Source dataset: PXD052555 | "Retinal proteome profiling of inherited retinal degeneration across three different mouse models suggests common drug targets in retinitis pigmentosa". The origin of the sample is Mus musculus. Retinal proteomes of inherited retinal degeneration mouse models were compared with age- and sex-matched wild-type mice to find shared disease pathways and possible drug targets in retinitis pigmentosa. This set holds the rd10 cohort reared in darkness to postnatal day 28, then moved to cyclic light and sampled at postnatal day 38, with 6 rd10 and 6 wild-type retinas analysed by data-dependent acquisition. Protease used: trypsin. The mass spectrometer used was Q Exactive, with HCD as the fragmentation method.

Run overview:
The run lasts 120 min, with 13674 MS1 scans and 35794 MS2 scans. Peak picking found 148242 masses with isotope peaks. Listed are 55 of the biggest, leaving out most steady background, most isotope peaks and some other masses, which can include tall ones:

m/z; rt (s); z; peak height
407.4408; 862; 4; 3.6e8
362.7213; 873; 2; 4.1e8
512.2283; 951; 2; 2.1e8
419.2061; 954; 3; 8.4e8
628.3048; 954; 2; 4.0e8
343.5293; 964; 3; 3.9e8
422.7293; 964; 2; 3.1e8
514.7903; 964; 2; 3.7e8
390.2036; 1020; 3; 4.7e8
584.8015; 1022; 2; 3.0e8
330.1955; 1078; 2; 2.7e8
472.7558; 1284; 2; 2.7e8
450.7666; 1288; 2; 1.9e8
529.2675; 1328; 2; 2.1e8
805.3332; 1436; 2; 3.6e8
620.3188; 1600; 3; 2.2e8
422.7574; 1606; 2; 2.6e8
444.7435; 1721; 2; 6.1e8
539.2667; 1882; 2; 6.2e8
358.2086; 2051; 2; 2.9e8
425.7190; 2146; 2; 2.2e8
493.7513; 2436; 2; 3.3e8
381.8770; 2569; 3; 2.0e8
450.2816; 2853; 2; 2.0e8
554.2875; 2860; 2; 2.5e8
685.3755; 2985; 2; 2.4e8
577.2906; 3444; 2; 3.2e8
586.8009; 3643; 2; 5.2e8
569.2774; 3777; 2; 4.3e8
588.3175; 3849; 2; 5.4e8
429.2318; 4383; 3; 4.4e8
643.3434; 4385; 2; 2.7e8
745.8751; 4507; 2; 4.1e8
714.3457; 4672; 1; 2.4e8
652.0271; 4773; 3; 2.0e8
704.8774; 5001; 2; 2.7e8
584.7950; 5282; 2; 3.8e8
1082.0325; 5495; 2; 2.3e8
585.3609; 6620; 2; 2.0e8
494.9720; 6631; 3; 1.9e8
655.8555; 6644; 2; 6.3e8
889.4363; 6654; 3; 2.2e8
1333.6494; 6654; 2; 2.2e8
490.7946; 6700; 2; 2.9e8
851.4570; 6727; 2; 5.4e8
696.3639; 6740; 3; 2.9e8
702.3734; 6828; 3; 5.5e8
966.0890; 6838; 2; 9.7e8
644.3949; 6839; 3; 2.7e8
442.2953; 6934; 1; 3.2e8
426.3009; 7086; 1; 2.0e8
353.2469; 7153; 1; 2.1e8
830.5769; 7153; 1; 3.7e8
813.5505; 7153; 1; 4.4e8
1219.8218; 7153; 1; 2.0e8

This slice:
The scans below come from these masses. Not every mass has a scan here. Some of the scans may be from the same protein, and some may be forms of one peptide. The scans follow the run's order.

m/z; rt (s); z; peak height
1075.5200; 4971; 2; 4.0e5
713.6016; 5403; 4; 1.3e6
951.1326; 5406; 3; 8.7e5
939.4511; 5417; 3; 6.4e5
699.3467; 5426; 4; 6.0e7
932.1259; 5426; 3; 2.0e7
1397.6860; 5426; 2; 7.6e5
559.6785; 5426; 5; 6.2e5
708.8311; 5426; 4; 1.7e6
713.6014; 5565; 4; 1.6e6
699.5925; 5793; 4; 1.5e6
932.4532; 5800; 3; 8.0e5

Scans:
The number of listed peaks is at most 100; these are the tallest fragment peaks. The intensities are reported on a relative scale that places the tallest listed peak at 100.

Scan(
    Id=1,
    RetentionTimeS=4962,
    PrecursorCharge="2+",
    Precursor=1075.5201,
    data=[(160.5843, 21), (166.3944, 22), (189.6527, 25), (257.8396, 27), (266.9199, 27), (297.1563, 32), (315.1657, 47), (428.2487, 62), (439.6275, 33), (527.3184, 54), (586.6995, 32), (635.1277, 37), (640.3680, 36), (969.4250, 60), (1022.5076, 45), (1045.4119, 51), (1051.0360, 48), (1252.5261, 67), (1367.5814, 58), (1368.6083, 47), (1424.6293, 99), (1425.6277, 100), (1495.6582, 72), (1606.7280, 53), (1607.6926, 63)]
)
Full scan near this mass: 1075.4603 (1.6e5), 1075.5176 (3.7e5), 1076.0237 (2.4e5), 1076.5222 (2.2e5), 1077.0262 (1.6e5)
Matched peaks: 1424.6293 y12, 1495.6582 y13 +A, 315.1657 b4, 428.2487 b5 +L, 527.3184 b6 +V, 297.1563 b4-H2O, 1425.6277 y12 M+1
Ranked matches:
- AGSVLVQAGP[Oxidation]WVGYEQANC[Carbamidomethyl]K (0.25)
- AGSVLVQAGPW[Oxidation]VGYEQANC[Carbamidomethyl]K (0.10)
- other (0.65)
The peaks do not settle the modification site.
Source protein: Beta-crystallin B2 (Crybb2, P62696), if the peptide is right

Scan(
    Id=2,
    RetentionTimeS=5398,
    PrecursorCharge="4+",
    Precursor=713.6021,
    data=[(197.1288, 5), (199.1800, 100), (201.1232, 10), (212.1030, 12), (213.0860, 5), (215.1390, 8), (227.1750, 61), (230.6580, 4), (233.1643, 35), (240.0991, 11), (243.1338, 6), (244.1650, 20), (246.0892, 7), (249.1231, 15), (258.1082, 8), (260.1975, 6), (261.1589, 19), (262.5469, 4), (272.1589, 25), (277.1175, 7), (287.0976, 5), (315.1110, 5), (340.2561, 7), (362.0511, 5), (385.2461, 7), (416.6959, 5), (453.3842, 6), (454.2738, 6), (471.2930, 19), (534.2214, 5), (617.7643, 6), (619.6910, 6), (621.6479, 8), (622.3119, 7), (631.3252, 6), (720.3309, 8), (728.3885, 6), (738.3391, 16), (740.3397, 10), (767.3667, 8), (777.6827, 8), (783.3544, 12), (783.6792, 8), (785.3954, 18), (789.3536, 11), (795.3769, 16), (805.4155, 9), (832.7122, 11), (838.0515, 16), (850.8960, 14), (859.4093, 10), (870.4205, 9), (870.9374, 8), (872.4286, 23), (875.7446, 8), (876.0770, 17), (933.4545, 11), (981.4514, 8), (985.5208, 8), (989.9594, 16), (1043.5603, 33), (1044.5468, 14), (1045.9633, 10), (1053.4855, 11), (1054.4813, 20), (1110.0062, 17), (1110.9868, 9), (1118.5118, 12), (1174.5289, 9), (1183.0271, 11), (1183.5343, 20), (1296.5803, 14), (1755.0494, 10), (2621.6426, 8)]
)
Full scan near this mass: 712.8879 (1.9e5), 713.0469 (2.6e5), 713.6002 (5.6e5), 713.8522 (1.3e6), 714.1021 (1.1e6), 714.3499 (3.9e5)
Matched peaks: 260.1975 y2 +LK, 471.2930 y4 +PN, 631.3252 y5 +C[Carbamidomethyl], 728.3885 y6 +P, 785.3954 y7 +G, 872.4286 y8 +S, 985.5208 y9 +L, 795.3769 y14^2, 859.4093 y15^2 +Q, 989.9594 y17^2 +NF, 1054.4813 y18^2 +E, 1118.5118 y19^2 +Q, 1183.0271 y20^2 +E, 838.0515 y21^3 +F, 875.7446 y22^3 +I, 227.1750 b2 +II, 340.2561 b3 +I, 1296.5803 b22^2, 454.2738 y4-NH3, 850.8960 y15-NH3^2, 981.4514 y17-NH3^2, 1045.9633 y18-NH3^2, 1110.0062 y19-NH3^2, 1174.5289 y20-NH3^2, 1053.4855 b18-H2O^2, 199.1800 a2, 201.1232 LS internal, 212.1030 PN internal, 215.1390 EL-CO internal, 233.1643 IF-CO internal, 240.0991 EQ-H2O internal, 243.1338 EL internal, 249.1231 FE-CO internal, 258.1082 EQ internal, 261.1589 IF internal, 277.1175 FE internal, 315.1110 GPC[Carbamidomethyl] internal, 534.2214 FEQE internal, 876.0770 y22^3 M+1, 1183.5343 y20^2 M+1
Ranked matches:
- IIIFEQENFQGHSH[Carbamidomethyl]ELSGPC[Carbamidomethyl]PNLK (0.35)
- IIIFEQENFQGH[Carbamidomethyl]SHELSGPC[Carbamidomethyl]PNLK (0.35)
- IIIFEQENFQGHSHE[Carbamidomethyl]LSGPC[Carbamidomethyl]PNLK (0.05)
- other (0.25)
The peaks do not settle the modification site.
Source protein: Beta-crystallin B2 (Crybb2, P62696), if the peptide is right

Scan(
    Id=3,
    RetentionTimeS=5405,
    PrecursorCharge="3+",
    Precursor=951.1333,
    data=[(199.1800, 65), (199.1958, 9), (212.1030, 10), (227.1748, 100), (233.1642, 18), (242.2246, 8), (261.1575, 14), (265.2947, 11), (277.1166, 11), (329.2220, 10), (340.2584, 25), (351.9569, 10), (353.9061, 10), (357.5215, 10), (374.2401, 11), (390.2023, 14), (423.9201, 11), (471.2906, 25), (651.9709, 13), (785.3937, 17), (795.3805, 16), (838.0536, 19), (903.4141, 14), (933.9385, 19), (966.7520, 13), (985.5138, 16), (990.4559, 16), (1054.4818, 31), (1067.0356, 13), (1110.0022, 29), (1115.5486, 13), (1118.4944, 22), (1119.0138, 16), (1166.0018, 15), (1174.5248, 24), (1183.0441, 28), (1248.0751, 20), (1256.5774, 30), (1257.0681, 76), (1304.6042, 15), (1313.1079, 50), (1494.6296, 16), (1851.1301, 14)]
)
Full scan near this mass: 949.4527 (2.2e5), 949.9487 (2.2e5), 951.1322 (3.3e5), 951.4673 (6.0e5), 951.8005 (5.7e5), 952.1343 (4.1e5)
Matched peaks: 374.2401 y3 +NLK, 471.2906 y4 +P, 785.3937 y7 +GPC[Carbamidomethyl], 985.5138 y9 +LS, 795.3805 y14^2, 1054.4818 y18^2, 1118.4944 y19^2 +Q, 1183.0441 y20^2 +E, 1256.5774 y21^2 +F, 1313.1079 y22^2 +I, 227.1748 b2 +II, 340.2584 b3 +I, 933.9385 b15^2, 1110.0022 y19-NH3^2, 1174.5248 y20-NH3^2, 1304.6042 y22-NH3^2, 199.1800 a2, 212.1030 PN internal, 233.1642 IF-CO internal, 261.1575 IF internal, 277.1166 FE internal, 390.2023 IFE internal, 1257.0681 y21^2 M+1
Ranked matches:
- IIIFEQENFQGHSH[Carbamidomethyl]ELSGPC[Carbamidomethyl]PNLK (0.20)
- IIIFEQENFQGH[Carbamidomethyl]SHELSGPC[Carbamidomethyl]PNLK (0.15)
- other (0.65)
The peaks do not settle the modification site.
Source protein: Beta-crystallin B2 (Crybb2, P62696), if the peptide is right

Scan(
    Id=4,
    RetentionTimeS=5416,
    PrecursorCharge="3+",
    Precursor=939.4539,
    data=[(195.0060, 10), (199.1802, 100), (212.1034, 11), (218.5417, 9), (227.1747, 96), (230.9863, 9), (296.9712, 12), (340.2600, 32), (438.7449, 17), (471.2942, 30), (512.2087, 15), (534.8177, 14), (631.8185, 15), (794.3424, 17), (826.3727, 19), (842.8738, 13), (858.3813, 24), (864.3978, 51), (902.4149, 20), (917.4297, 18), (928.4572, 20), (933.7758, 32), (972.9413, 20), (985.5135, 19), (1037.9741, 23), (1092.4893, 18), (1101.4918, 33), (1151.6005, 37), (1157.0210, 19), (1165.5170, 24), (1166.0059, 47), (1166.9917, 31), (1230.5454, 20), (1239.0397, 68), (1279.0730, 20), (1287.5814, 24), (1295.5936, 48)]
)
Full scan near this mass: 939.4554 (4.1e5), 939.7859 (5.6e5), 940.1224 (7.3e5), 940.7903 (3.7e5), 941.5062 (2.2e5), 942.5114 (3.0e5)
Matched peaks: 471.2942 y4, 985.5135 y9, 1165.5170 y20^2, 1239.0397 y21^2 +F, 826.3727 y21^3, 1295.5936 y22^2 +I, 227.1747 b2 +II, 340.2600 b3 +I, 1279.0730 b22^2, 1092.4893 y19-NH3^2, 1230.5454 y21-NH3^2, 199.1802 a2, 933.7758 precursor-NH3^3, 212.1034 PN internal
Ranked matches:
- IIIFEQENFQGHSHELSGPC[Carbamidomethyl]PNLK with a sodium ion in place of a proton (+21.982 Da); the site is not settled (0.40)
- other (0.60)
Source protein: Beta-crystallin B2 (Crybb2, P62696), if the peptide is right

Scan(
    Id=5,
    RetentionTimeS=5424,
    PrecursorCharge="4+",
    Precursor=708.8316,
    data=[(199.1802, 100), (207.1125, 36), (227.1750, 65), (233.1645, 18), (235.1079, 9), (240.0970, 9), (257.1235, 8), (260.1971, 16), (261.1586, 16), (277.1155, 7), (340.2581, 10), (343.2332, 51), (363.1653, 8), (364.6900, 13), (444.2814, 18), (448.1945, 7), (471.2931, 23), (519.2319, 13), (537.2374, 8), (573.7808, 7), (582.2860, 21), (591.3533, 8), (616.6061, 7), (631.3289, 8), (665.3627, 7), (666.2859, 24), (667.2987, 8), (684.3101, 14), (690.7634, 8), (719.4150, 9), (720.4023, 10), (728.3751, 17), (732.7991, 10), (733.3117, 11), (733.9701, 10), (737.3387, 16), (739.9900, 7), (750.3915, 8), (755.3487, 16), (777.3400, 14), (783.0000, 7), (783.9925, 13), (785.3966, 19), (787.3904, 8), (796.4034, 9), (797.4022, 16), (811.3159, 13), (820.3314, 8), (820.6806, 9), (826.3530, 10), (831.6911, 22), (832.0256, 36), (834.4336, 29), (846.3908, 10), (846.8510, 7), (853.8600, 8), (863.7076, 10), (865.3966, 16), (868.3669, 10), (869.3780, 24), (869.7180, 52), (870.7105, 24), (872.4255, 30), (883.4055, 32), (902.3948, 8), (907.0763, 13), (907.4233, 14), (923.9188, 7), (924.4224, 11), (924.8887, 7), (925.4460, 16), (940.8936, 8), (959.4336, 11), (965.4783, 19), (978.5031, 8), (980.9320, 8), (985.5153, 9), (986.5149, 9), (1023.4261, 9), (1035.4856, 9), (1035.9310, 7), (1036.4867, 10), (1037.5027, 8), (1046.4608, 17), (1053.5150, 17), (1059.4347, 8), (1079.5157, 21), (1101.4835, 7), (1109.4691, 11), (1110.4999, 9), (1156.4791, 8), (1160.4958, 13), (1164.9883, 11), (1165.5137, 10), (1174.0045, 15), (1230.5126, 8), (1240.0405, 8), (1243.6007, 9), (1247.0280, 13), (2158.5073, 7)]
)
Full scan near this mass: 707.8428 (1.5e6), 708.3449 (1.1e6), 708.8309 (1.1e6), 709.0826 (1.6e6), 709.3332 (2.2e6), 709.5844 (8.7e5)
Matched peaks: 260.1971 y2 +LK, 471.2931 y4 +PN, 631.3289 y5 +C[Carbamidomethyl], 728.3751 y6 +P, 364.6900 y6^2, 785.3966 y7 +G, 872.4255 y8 +S, 985.5153 y9 +L, 684.3101 y18^3, 1247.0280 y21^2 +FE[Cation:Ca]Q, 831.6911 y21^3, 869.3780 y22^3 +I, 907.0763 y23^3 +I, 227.1750 b2 +II, 340.2581 b3 +I, 616.6061 b15^3, 980.9320 b16^2 +L, 1101.4835 b19^2 +SGP, 1164.9883 y20-NH3^2, 199.1802 a2, 832.0256 y21^3 M+1, 869.7180 y22^3 M+1, 986.5149 y9 M+1
Ranked matches:
- IIIFEQENFQGHSHELSGPC[Carbamidomethyl]PNLK + a calcium ion in place of two protons (+37.947 Da) (site open) (0.40)
- other (0.60)
Source protein: Beta-crystallin B2 (Crybb2, P62696), if the peptide is right

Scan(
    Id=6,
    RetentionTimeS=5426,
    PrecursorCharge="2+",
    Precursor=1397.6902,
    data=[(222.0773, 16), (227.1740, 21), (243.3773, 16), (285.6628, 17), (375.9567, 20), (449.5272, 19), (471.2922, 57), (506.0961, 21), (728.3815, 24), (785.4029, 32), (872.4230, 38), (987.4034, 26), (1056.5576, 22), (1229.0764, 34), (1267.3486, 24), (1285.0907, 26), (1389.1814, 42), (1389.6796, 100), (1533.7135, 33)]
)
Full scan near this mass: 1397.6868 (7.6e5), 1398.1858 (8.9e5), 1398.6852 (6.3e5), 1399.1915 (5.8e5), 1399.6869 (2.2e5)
Matched peaks: 471.2922 y4, 728.3815 y6 +PC[Carbamidomethyl], 785.4029 y7 +G, 872.4230 y8 +S, 227.1740 b2 +II, 1389.1814 precursor-NH3^2, 1389.6796 precursor-NH3^2 M+1
Ranked matches:
- IIIFEQENFQGHSHELSGPC[Carbamidomethyl]PNLK (0.60)
- other (0.40)
Source protein: Beta-crystallin B2 (Crybb2, P62696), if the peptide is right

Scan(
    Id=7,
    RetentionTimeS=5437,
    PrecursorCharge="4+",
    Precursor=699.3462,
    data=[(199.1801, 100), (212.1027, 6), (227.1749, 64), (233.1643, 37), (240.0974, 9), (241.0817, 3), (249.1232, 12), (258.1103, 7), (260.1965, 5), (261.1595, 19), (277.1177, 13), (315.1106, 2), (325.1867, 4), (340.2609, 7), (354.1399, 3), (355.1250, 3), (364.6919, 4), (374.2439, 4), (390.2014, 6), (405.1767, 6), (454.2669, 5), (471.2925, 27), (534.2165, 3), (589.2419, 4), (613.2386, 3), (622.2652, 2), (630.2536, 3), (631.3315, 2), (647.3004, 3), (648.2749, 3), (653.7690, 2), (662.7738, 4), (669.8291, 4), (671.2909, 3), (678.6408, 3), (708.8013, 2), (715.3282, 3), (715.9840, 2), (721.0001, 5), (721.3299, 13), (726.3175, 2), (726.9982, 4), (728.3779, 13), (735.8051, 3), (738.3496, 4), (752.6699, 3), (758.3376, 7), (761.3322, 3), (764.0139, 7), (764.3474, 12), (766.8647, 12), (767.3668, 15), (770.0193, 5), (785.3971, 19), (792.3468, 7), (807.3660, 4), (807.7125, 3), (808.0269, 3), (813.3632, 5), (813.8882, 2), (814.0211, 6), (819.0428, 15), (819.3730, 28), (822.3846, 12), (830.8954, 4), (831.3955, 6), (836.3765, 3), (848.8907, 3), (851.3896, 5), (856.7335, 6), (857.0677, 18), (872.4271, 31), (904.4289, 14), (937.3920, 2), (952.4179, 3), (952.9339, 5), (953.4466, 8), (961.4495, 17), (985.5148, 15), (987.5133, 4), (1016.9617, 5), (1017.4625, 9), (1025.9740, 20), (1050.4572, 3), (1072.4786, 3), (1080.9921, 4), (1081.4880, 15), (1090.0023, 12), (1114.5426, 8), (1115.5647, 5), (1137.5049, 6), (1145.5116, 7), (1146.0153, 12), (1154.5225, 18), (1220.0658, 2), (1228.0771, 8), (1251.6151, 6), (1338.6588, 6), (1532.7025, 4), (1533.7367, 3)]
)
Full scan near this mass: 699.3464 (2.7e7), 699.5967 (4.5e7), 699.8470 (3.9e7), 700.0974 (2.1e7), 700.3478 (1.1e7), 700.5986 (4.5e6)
Matched peaks: 260.1965 y2 +LK, 374.2439 y3 +N, 471.2925 y4 +P, 631.3315 y5 +C[Carbamidomethyl], 728.3779 y6 +P, 364.6919 y6^2, 785.3971 y7 +G, 872.4271 y8 +S, 985.5148 y9 +L, 1114.5426 y10 +E, 1251.6151 y11 +H, 1338.6588 y12 +S, 669.8291 y12^2, 738.3496 y13^2 +H, 766.8647 y14^2 +G, 830.8954 y15^2 +Q, 904.4289 y16^2 +F, 961.4495 y17^2 +N, 1025.9740 y18^2 +E, 1090.0023 y19^2 +Q, 726.9982 y19^3, 1154.5225 y20^2 +E, 770.0193 y20^3, 819.0428 y21^3 +F, 856.7335 y22^3 +I, 227.1749 b2 +II, 340.2609 b3 +I, 987.5133 b8, 807.7125 b21^3, 454.2669 y4-NH3, 822.3846 y15-NH3^2, 952.9339 y17-NH3^2, 1016.9617 y18-H2O^2, 1017.4625 y18-NH3^2, 1080.9921 y19-H2O^2, 1081.4880 y19-NH3^2, 1145.5116 y20-H2O^2, 1146.0153 y20-NH3^2, 953.4466 b16-NH3^2, 199.1801 a2, 212.1027 PN internal, 233.1643 IF-CO internal, 240.0974 EQ-H2O internal, 249.1232 FE-CO internal, 258.1103 EQ internal, 261.1595 IF internal, 277.1177 FE internal, 315.1106 GPC[Carbamidomethyl] internal, 325.1867 PNL internal, 354.1399 SHE internal, 390.2014 IFE internal, 405.1767 FEQ internal, 534.2165 FEQE internal, 767.3668 y14^2 M+1, 819.3730 y21^3 M+1, 831.3955 y15^2 M+1, 857.0677 y22^3 M+1
Ranked matches:
- IIIFEQENFQGHSHELSGPC[Carbamidomethyl]PNLK (0.99)
Source protein: Beta-crystallin B2 (Crybb2, P62696)

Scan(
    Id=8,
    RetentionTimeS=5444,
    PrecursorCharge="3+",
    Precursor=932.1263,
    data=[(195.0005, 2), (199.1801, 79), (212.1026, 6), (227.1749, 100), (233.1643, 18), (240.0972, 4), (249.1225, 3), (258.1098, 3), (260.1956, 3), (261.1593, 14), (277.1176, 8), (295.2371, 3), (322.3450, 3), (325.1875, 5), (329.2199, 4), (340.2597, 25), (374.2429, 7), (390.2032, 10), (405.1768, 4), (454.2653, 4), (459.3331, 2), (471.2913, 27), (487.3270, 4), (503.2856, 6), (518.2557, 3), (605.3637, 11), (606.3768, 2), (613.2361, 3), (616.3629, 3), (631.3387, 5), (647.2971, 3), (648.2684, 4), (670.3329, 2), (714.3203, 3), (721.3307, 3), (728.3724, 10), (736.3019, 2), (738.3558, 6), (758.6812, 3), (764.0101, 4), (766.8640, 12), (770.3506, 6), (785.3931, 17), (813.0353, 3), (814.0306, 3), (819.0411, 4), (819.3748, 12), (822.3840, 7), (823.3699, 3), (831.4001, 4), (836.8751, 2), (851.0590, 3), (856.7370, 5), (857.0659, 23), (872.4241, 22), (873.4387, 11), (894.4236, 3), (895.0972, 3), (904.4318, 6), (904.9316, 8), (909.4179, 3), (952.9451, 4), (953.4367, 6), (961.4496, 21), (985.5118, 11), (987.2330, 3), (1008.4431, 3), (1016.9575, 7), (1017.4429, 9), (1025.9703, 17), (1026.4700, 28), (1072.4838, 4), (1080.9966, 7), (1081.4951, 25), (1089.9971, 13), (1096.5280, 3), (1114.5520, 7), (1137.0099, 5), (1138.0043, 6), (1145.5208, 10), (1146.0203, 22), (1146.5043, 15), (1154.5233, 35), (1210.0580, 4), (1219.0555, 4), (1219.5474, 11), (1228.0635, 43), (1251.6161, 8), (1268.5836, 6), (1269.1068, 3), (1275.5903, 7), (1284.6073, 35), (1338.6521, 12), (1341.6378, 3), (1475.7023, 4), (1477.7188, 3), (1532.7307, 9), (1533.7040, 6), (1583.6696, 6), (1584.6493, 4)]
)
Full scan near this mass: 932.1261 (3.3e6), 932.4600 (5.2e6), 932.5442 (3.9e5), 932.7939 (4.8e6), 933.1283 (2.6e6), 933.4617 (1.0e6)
Same neutral mass as scan 7, at another charge and at about the same time. Recurring here: that scan's y14^2, y16^2, y17^2, y18^2, y19^2, y20^2, y21^3 and y22^3.
Matched peaks: 260.1956 y2 +LK, 374.2429 y3 +N, 471.2913 y4 +P, 728.3724 y6 +PC[Carbamidomethyl], 785.3931 y7 +G, 872.4241 y8 +S, 985.5118 y9 +L, 1114.5520 y10 +E, 1251.6161 y11 +H, 1338.6521 y12 +S, 1475.7023 y13 +H, 738.3558 y13^2, 1532.7307 y14 +G, 766.8640 y14^2, 904.4318 y16^2 +FQ, 961.4496 y17^2 +N, 1025.9703 y18^2 +E, 1089.9971 y19^2 +Q, 1154.5233 y20^2 +E, 1228.0635 y21^2 +F, 819.0411 y21^3, 1284.6073 y22^2 +I, 856.7370 y22^3, 894.4236 y23^3 +I, 227.1749 b2 +II, 340.2597 b3 +I, 487.3270 b4 +F, 616.3629 b5 +E, 454.2653 y4-NH3, 1096.5280 y10-H2O, 822.3840 y15-NH3^2, 952.9451 y17-NH3^2, 1016.9575 y18-H2O^2, 1017.4429 y18-NH3^2, 1080.9966 y19-H2O^2, 1081.4951 y19-NH3^2, 1145.5208 y20-H2O^2, 1146.0203 y20-NH3^2, 1219.0555 y21-H2O^2, 1219.5474 y21-NH3^2, 1275.5903 y22-H2O^2, 199.1801 a2, 459.3331 a4, 212.1026 PN internal, 233.1643 IF-CO internal, 240.0972 EQ-H2O internal, 249.1225 FE-CO internal, 258.1098 EQ internal, 261.1593 IF internal, 277.1176 FE internal, 325.1875 PNL internal, 390.2032 IFE internal, 405.1768 FEQ internal, 503.2856 IIFE internal, 518.2557 IFEQ internal, 904.9316 y16^2 M+1, 1026.4700 y18^2 M+1
Ranked matches:
- IIIFEQENFQGHSHELSGPC[Carbamidomethyl]PNLK (0.99)
Source protein: Beta-crystallin B2 (Crybb2, P62696)

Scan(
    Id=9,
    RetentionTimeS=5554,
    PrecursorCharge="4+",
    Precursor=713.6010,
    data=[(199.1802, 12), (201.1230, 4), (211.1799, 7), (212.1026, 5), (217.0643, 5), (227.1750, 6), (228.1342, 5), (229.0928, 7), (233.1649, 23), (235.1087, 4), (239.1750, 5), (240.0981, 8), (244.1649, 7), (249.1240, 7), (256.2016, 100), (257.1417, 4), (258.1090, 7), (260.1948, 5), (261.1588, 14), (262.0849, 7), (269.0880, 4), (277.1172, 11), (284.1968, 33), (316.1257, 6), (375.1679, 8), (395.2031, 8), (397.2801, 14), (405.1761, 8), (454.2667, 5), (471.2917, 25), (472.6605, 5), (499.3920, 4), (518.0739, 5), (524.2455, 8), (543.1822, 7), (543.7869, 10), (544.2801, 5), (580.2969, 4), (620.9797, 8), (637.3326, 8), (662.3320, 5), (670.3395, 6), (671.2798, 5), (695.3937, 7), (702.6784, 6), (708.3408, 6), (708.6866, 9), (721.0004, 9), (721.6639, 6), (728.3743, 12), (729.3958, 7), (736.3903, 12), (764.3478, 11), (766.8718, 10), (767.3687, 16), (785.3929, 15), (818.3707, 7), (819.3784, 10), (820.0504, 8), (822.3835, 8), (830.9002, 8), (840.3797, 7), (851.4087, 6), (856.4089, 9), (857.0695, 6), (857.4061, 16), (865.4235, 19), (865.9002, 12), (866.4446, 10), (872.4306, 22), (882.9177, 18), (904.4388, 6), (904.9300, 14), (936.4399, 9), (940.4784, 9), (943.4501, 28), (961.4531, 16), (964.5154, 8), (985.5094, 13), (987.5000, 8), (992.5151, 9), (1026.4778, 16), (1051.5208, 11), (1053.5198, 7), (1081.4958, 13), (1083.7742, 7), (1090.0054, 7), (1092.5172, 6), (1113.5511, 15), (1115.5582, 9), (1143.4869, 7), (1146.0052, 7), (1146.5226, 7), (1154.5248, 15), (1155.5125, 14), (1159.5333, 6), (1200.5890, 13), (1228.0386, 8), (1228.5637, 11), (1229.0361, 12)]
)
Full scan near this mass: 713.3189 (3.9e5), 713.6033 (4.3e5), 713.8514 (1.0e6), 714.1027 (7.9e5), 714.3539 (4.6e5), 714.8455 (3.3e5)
Against scan 8, the neutral mass is about 57.02 Da heavier. Shared peaks include scan 8's y8, y9, y14^2, y16^2, y17^2, y19^2, y20^2 and y21^2. Moved by the same mass: that scan's b2 to 284.1968, b3 to 397.2801.
Matched peaks: 260.1948 y2 +LK, 471.2917 y4 +PN, 728.3743 y6 +PC[Carbamidomethyl], 785.3929 y7 +G, 872.4306 y8 +S, 985.5094 y9 +L, 766.8718 y14^2, 830.9002 y15^2 +Q, 904.4388 y16^2 +F, 961.4531 y17^2 +N, 1090.0054 y19^2 +QE, 1154.5248 y20^2 +E, 1228.0386 y21^2 +F, 284.1968 b2 +[Carbamidomethyl]-II, 397.2801 b3 +I, 708.6866 b18^3, 454.2667 y4-NH3, 822.3835 y15-NH3^2, 1081.4958 y19-NH3^2, 1146.0052 y20-NH3^2, 1053.5198 b18-H2O^2, 256.2016 a2, 405.1761 FEQ internal, 767.3687 y14^2 M+1
Ranked matches:
- [Carbamidomethyl]-IIIFEQENFQGHSHELSGPC[Carbamidomethyl]PNLK (0.65)
- other (0.35)
Source protein: Beta-crystallin B2 (Crybb2, P62696), if the peptide is right

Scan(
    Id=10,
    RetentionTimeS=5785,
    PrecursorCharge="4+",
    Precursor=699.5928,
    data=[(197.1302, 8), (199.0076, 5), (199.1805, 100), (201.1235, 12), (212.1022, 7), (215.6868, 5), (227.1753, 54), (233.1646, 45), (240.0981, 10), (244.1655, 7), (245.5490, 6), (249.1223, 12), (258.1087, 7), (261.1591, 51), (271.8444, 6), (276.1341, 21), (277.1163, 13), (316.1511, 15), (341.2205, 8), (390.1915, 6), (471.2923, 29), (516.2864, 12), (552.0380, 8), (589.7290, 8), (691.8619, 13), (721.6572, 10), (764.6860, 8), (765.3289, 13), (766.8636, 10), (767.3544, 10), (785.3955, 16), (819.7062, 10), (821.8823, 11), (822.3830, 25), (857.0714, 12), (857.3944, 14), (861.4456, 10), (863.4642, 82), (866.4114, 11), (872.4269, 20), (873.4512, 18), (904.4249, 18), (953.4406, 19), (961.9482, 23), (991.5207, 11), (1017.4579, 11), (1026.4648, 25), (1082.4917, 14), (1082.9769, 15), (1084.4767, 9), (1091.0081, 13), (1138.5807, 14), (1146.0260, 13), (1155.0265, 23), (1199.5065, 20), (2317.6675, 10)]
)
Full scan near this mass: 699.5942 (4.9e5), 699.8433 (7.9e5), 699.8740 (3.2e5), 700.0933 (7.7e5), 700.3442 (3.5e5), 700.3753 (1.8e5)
Against scan 8, the neutral mass is about 0.99 Da heavier. Shared peaks include scan 8's b2, y4, y7, y8, y14^2 and y16^2. Moved by the same mass, divided by the ion's charge: scan 8's y17^2 to 961.9482, y18^2 to 1026.4648, y20^2 to 1155.0265, y22^3 to 857.0714.
Matched peaks: 471.2923 y4, 785.3955 y7 +GPC[Carbamidomethyl], 872.4269 y8 +S, 766.8636 y14^2, 904.4249 y16^2 +FQ, 961.9482 y17^2 +N[Deamidated], 1026.4648 y18^2 +E, 1155.0265 y20^2 +EQ, 857.0714 y22^3 +IF, 227.1753 b2 +II, 821.8823 y15-H2O^2, 822.3830 y15-NH3^2, 953.4406 y17-NH3^2, 1017.4579 y18-H2O^2, 1146.0260 y20-H2O^2, 199.1805 a2, 201.1235 LS internal, 212.1022 PN internal, 233.1646 IF-CO internal, 240.0981 EQ-H2O internal, 249.1223 FE-CO internal, 258.1087 EQ internal, 261.1591 IF internal, 276.1341 FQ internal, 277.1163 FE internal
Ranked matches:
- IIIFEQEN[Deamidated]FQGHSHELSGPC[Carbamidomethyl]PNLK (0.85)
- other (0.15)
Source protein: Beta-crystallin B2 (Crybb2, P62696)

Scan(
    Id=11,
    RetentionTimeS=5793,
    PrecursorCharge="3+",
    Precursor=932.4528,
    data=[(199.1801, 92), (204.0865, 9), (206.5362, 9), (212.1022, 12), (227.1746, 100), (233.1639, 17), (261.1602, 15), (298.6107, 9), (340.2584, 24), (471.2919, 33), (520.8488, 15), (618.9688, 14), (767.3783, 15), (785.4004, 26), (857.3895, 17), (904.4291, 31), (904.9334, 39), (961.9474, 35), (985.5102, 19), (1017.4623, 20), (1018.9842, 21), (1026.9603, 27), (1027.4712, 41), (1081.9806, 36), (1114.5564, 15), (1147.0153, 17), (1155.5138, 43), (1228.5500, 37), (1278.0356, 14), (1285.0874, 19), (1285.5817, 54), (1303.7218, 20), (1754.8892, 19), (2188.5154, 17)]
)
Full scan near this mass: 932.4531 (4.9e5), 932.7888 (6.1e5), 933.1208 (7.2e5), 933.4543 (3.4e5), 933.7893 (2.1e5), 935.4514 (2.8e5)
The same neutral mass as scan 10, at another charge and at about the same time. Recurring here: scan 10's b2, y4, y7, y16^2 and y17^2.
Matched peaks: 471.2919 y4, 785.4004 y7 +GPC[Carbamidomethyl], 985.5102 y9 +LS, 1114.5564 y10 +E, 904.4291 y16^2, 961.9474 y17^2 +N[Deamidated], 1228.5500 y21^2, 1285.0874 y22^2 +I, 227.1746 b2 +II, 340.2584 b3 +I, 1017.4623 y18-H2O^2, 1081.9806 y19-NH3^2, 199.1801 a2, 212.1022 PN internal, 233.1639 IF-CO internal, 261.1602 IF internal, 904.9334 y16^2 M+1, 1285.5817 y22^2 M+1
Ranked matches:
- IIIFEQEN[Deamidated]FQGHSHELSGPC[Carbamidomethyl]PNLK (0.85)
- other (0.15)
Source protein: Beta-crystallin B2 (Crybb2, P62696)

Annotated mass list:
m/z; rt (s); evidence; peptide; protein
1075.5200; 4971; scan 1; AGSVLVQAGP[Oxidation]WVGYEQANC[Carbamidomethyl]K (only a guess); Crybb2, if the peptide is right
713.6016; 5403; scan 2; IIIFEQENFQGHSH[Carbamidomethyl]ELSGPC[Carbamidomethyl]PNLK (only a guess); Crybb2, if the peptide is right
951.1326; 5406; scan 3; IIIFEQENFQGHSH[Carbamidomethyl]ELSGPC[Carbamidomethyl]PNLK (only a guess); Crybb2, if the peptide is right
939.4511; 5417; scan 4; IIIFEQENFQGHSHELSGPC[Carbamidomethyl]PNLK and a sodium ion in place of a proton (+21.982 Da), position not fixed by the fragments (only a guess); Crybb2, if the peptide is right
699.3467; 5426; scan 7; IIIFEQENFQGHSHELSGPC[Carbamidomethyl]PNLK; Crybb2
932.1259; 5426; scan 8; IIIFEQENFQGHSHELSGPC[Carbamidomethyl]PNLK; Crybb2
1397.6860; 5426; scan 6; IIIFEQENFQGHSHELSGPC[Carbamidomethyl]PNLK (uncertain); Crybb2, if the peptide is right
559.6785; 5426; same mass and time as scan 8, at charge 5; IIIFEQENFQGHSHELSGPC[Carbamidomethyl]PNLK; Crybb2
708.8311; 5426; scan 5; IIIFEQENFQGHSHELSGPC[Carbamidomethyl]PNLK plus a calcium ion in place of two protons (+37.947 Da), site not determined (only a guess); Crybb2, if the peptide is right
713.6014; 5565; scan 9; [Carbamidomethyl]-IIIFEQENFQGHSHELSGPC[Carbamidomethyl]PNLK (uncertain); Crybb2, if the peptide is right
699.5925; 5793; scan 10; IIIFEQEN[Deamidated]FQGHSHELSGPC[Carbamidomethyl]PNLK; Crybb2
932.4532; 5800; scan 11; IIIFEQEN[Deamidated]FQGHSHELSGPC[Carbamidomethyl]PNLK; Crybb2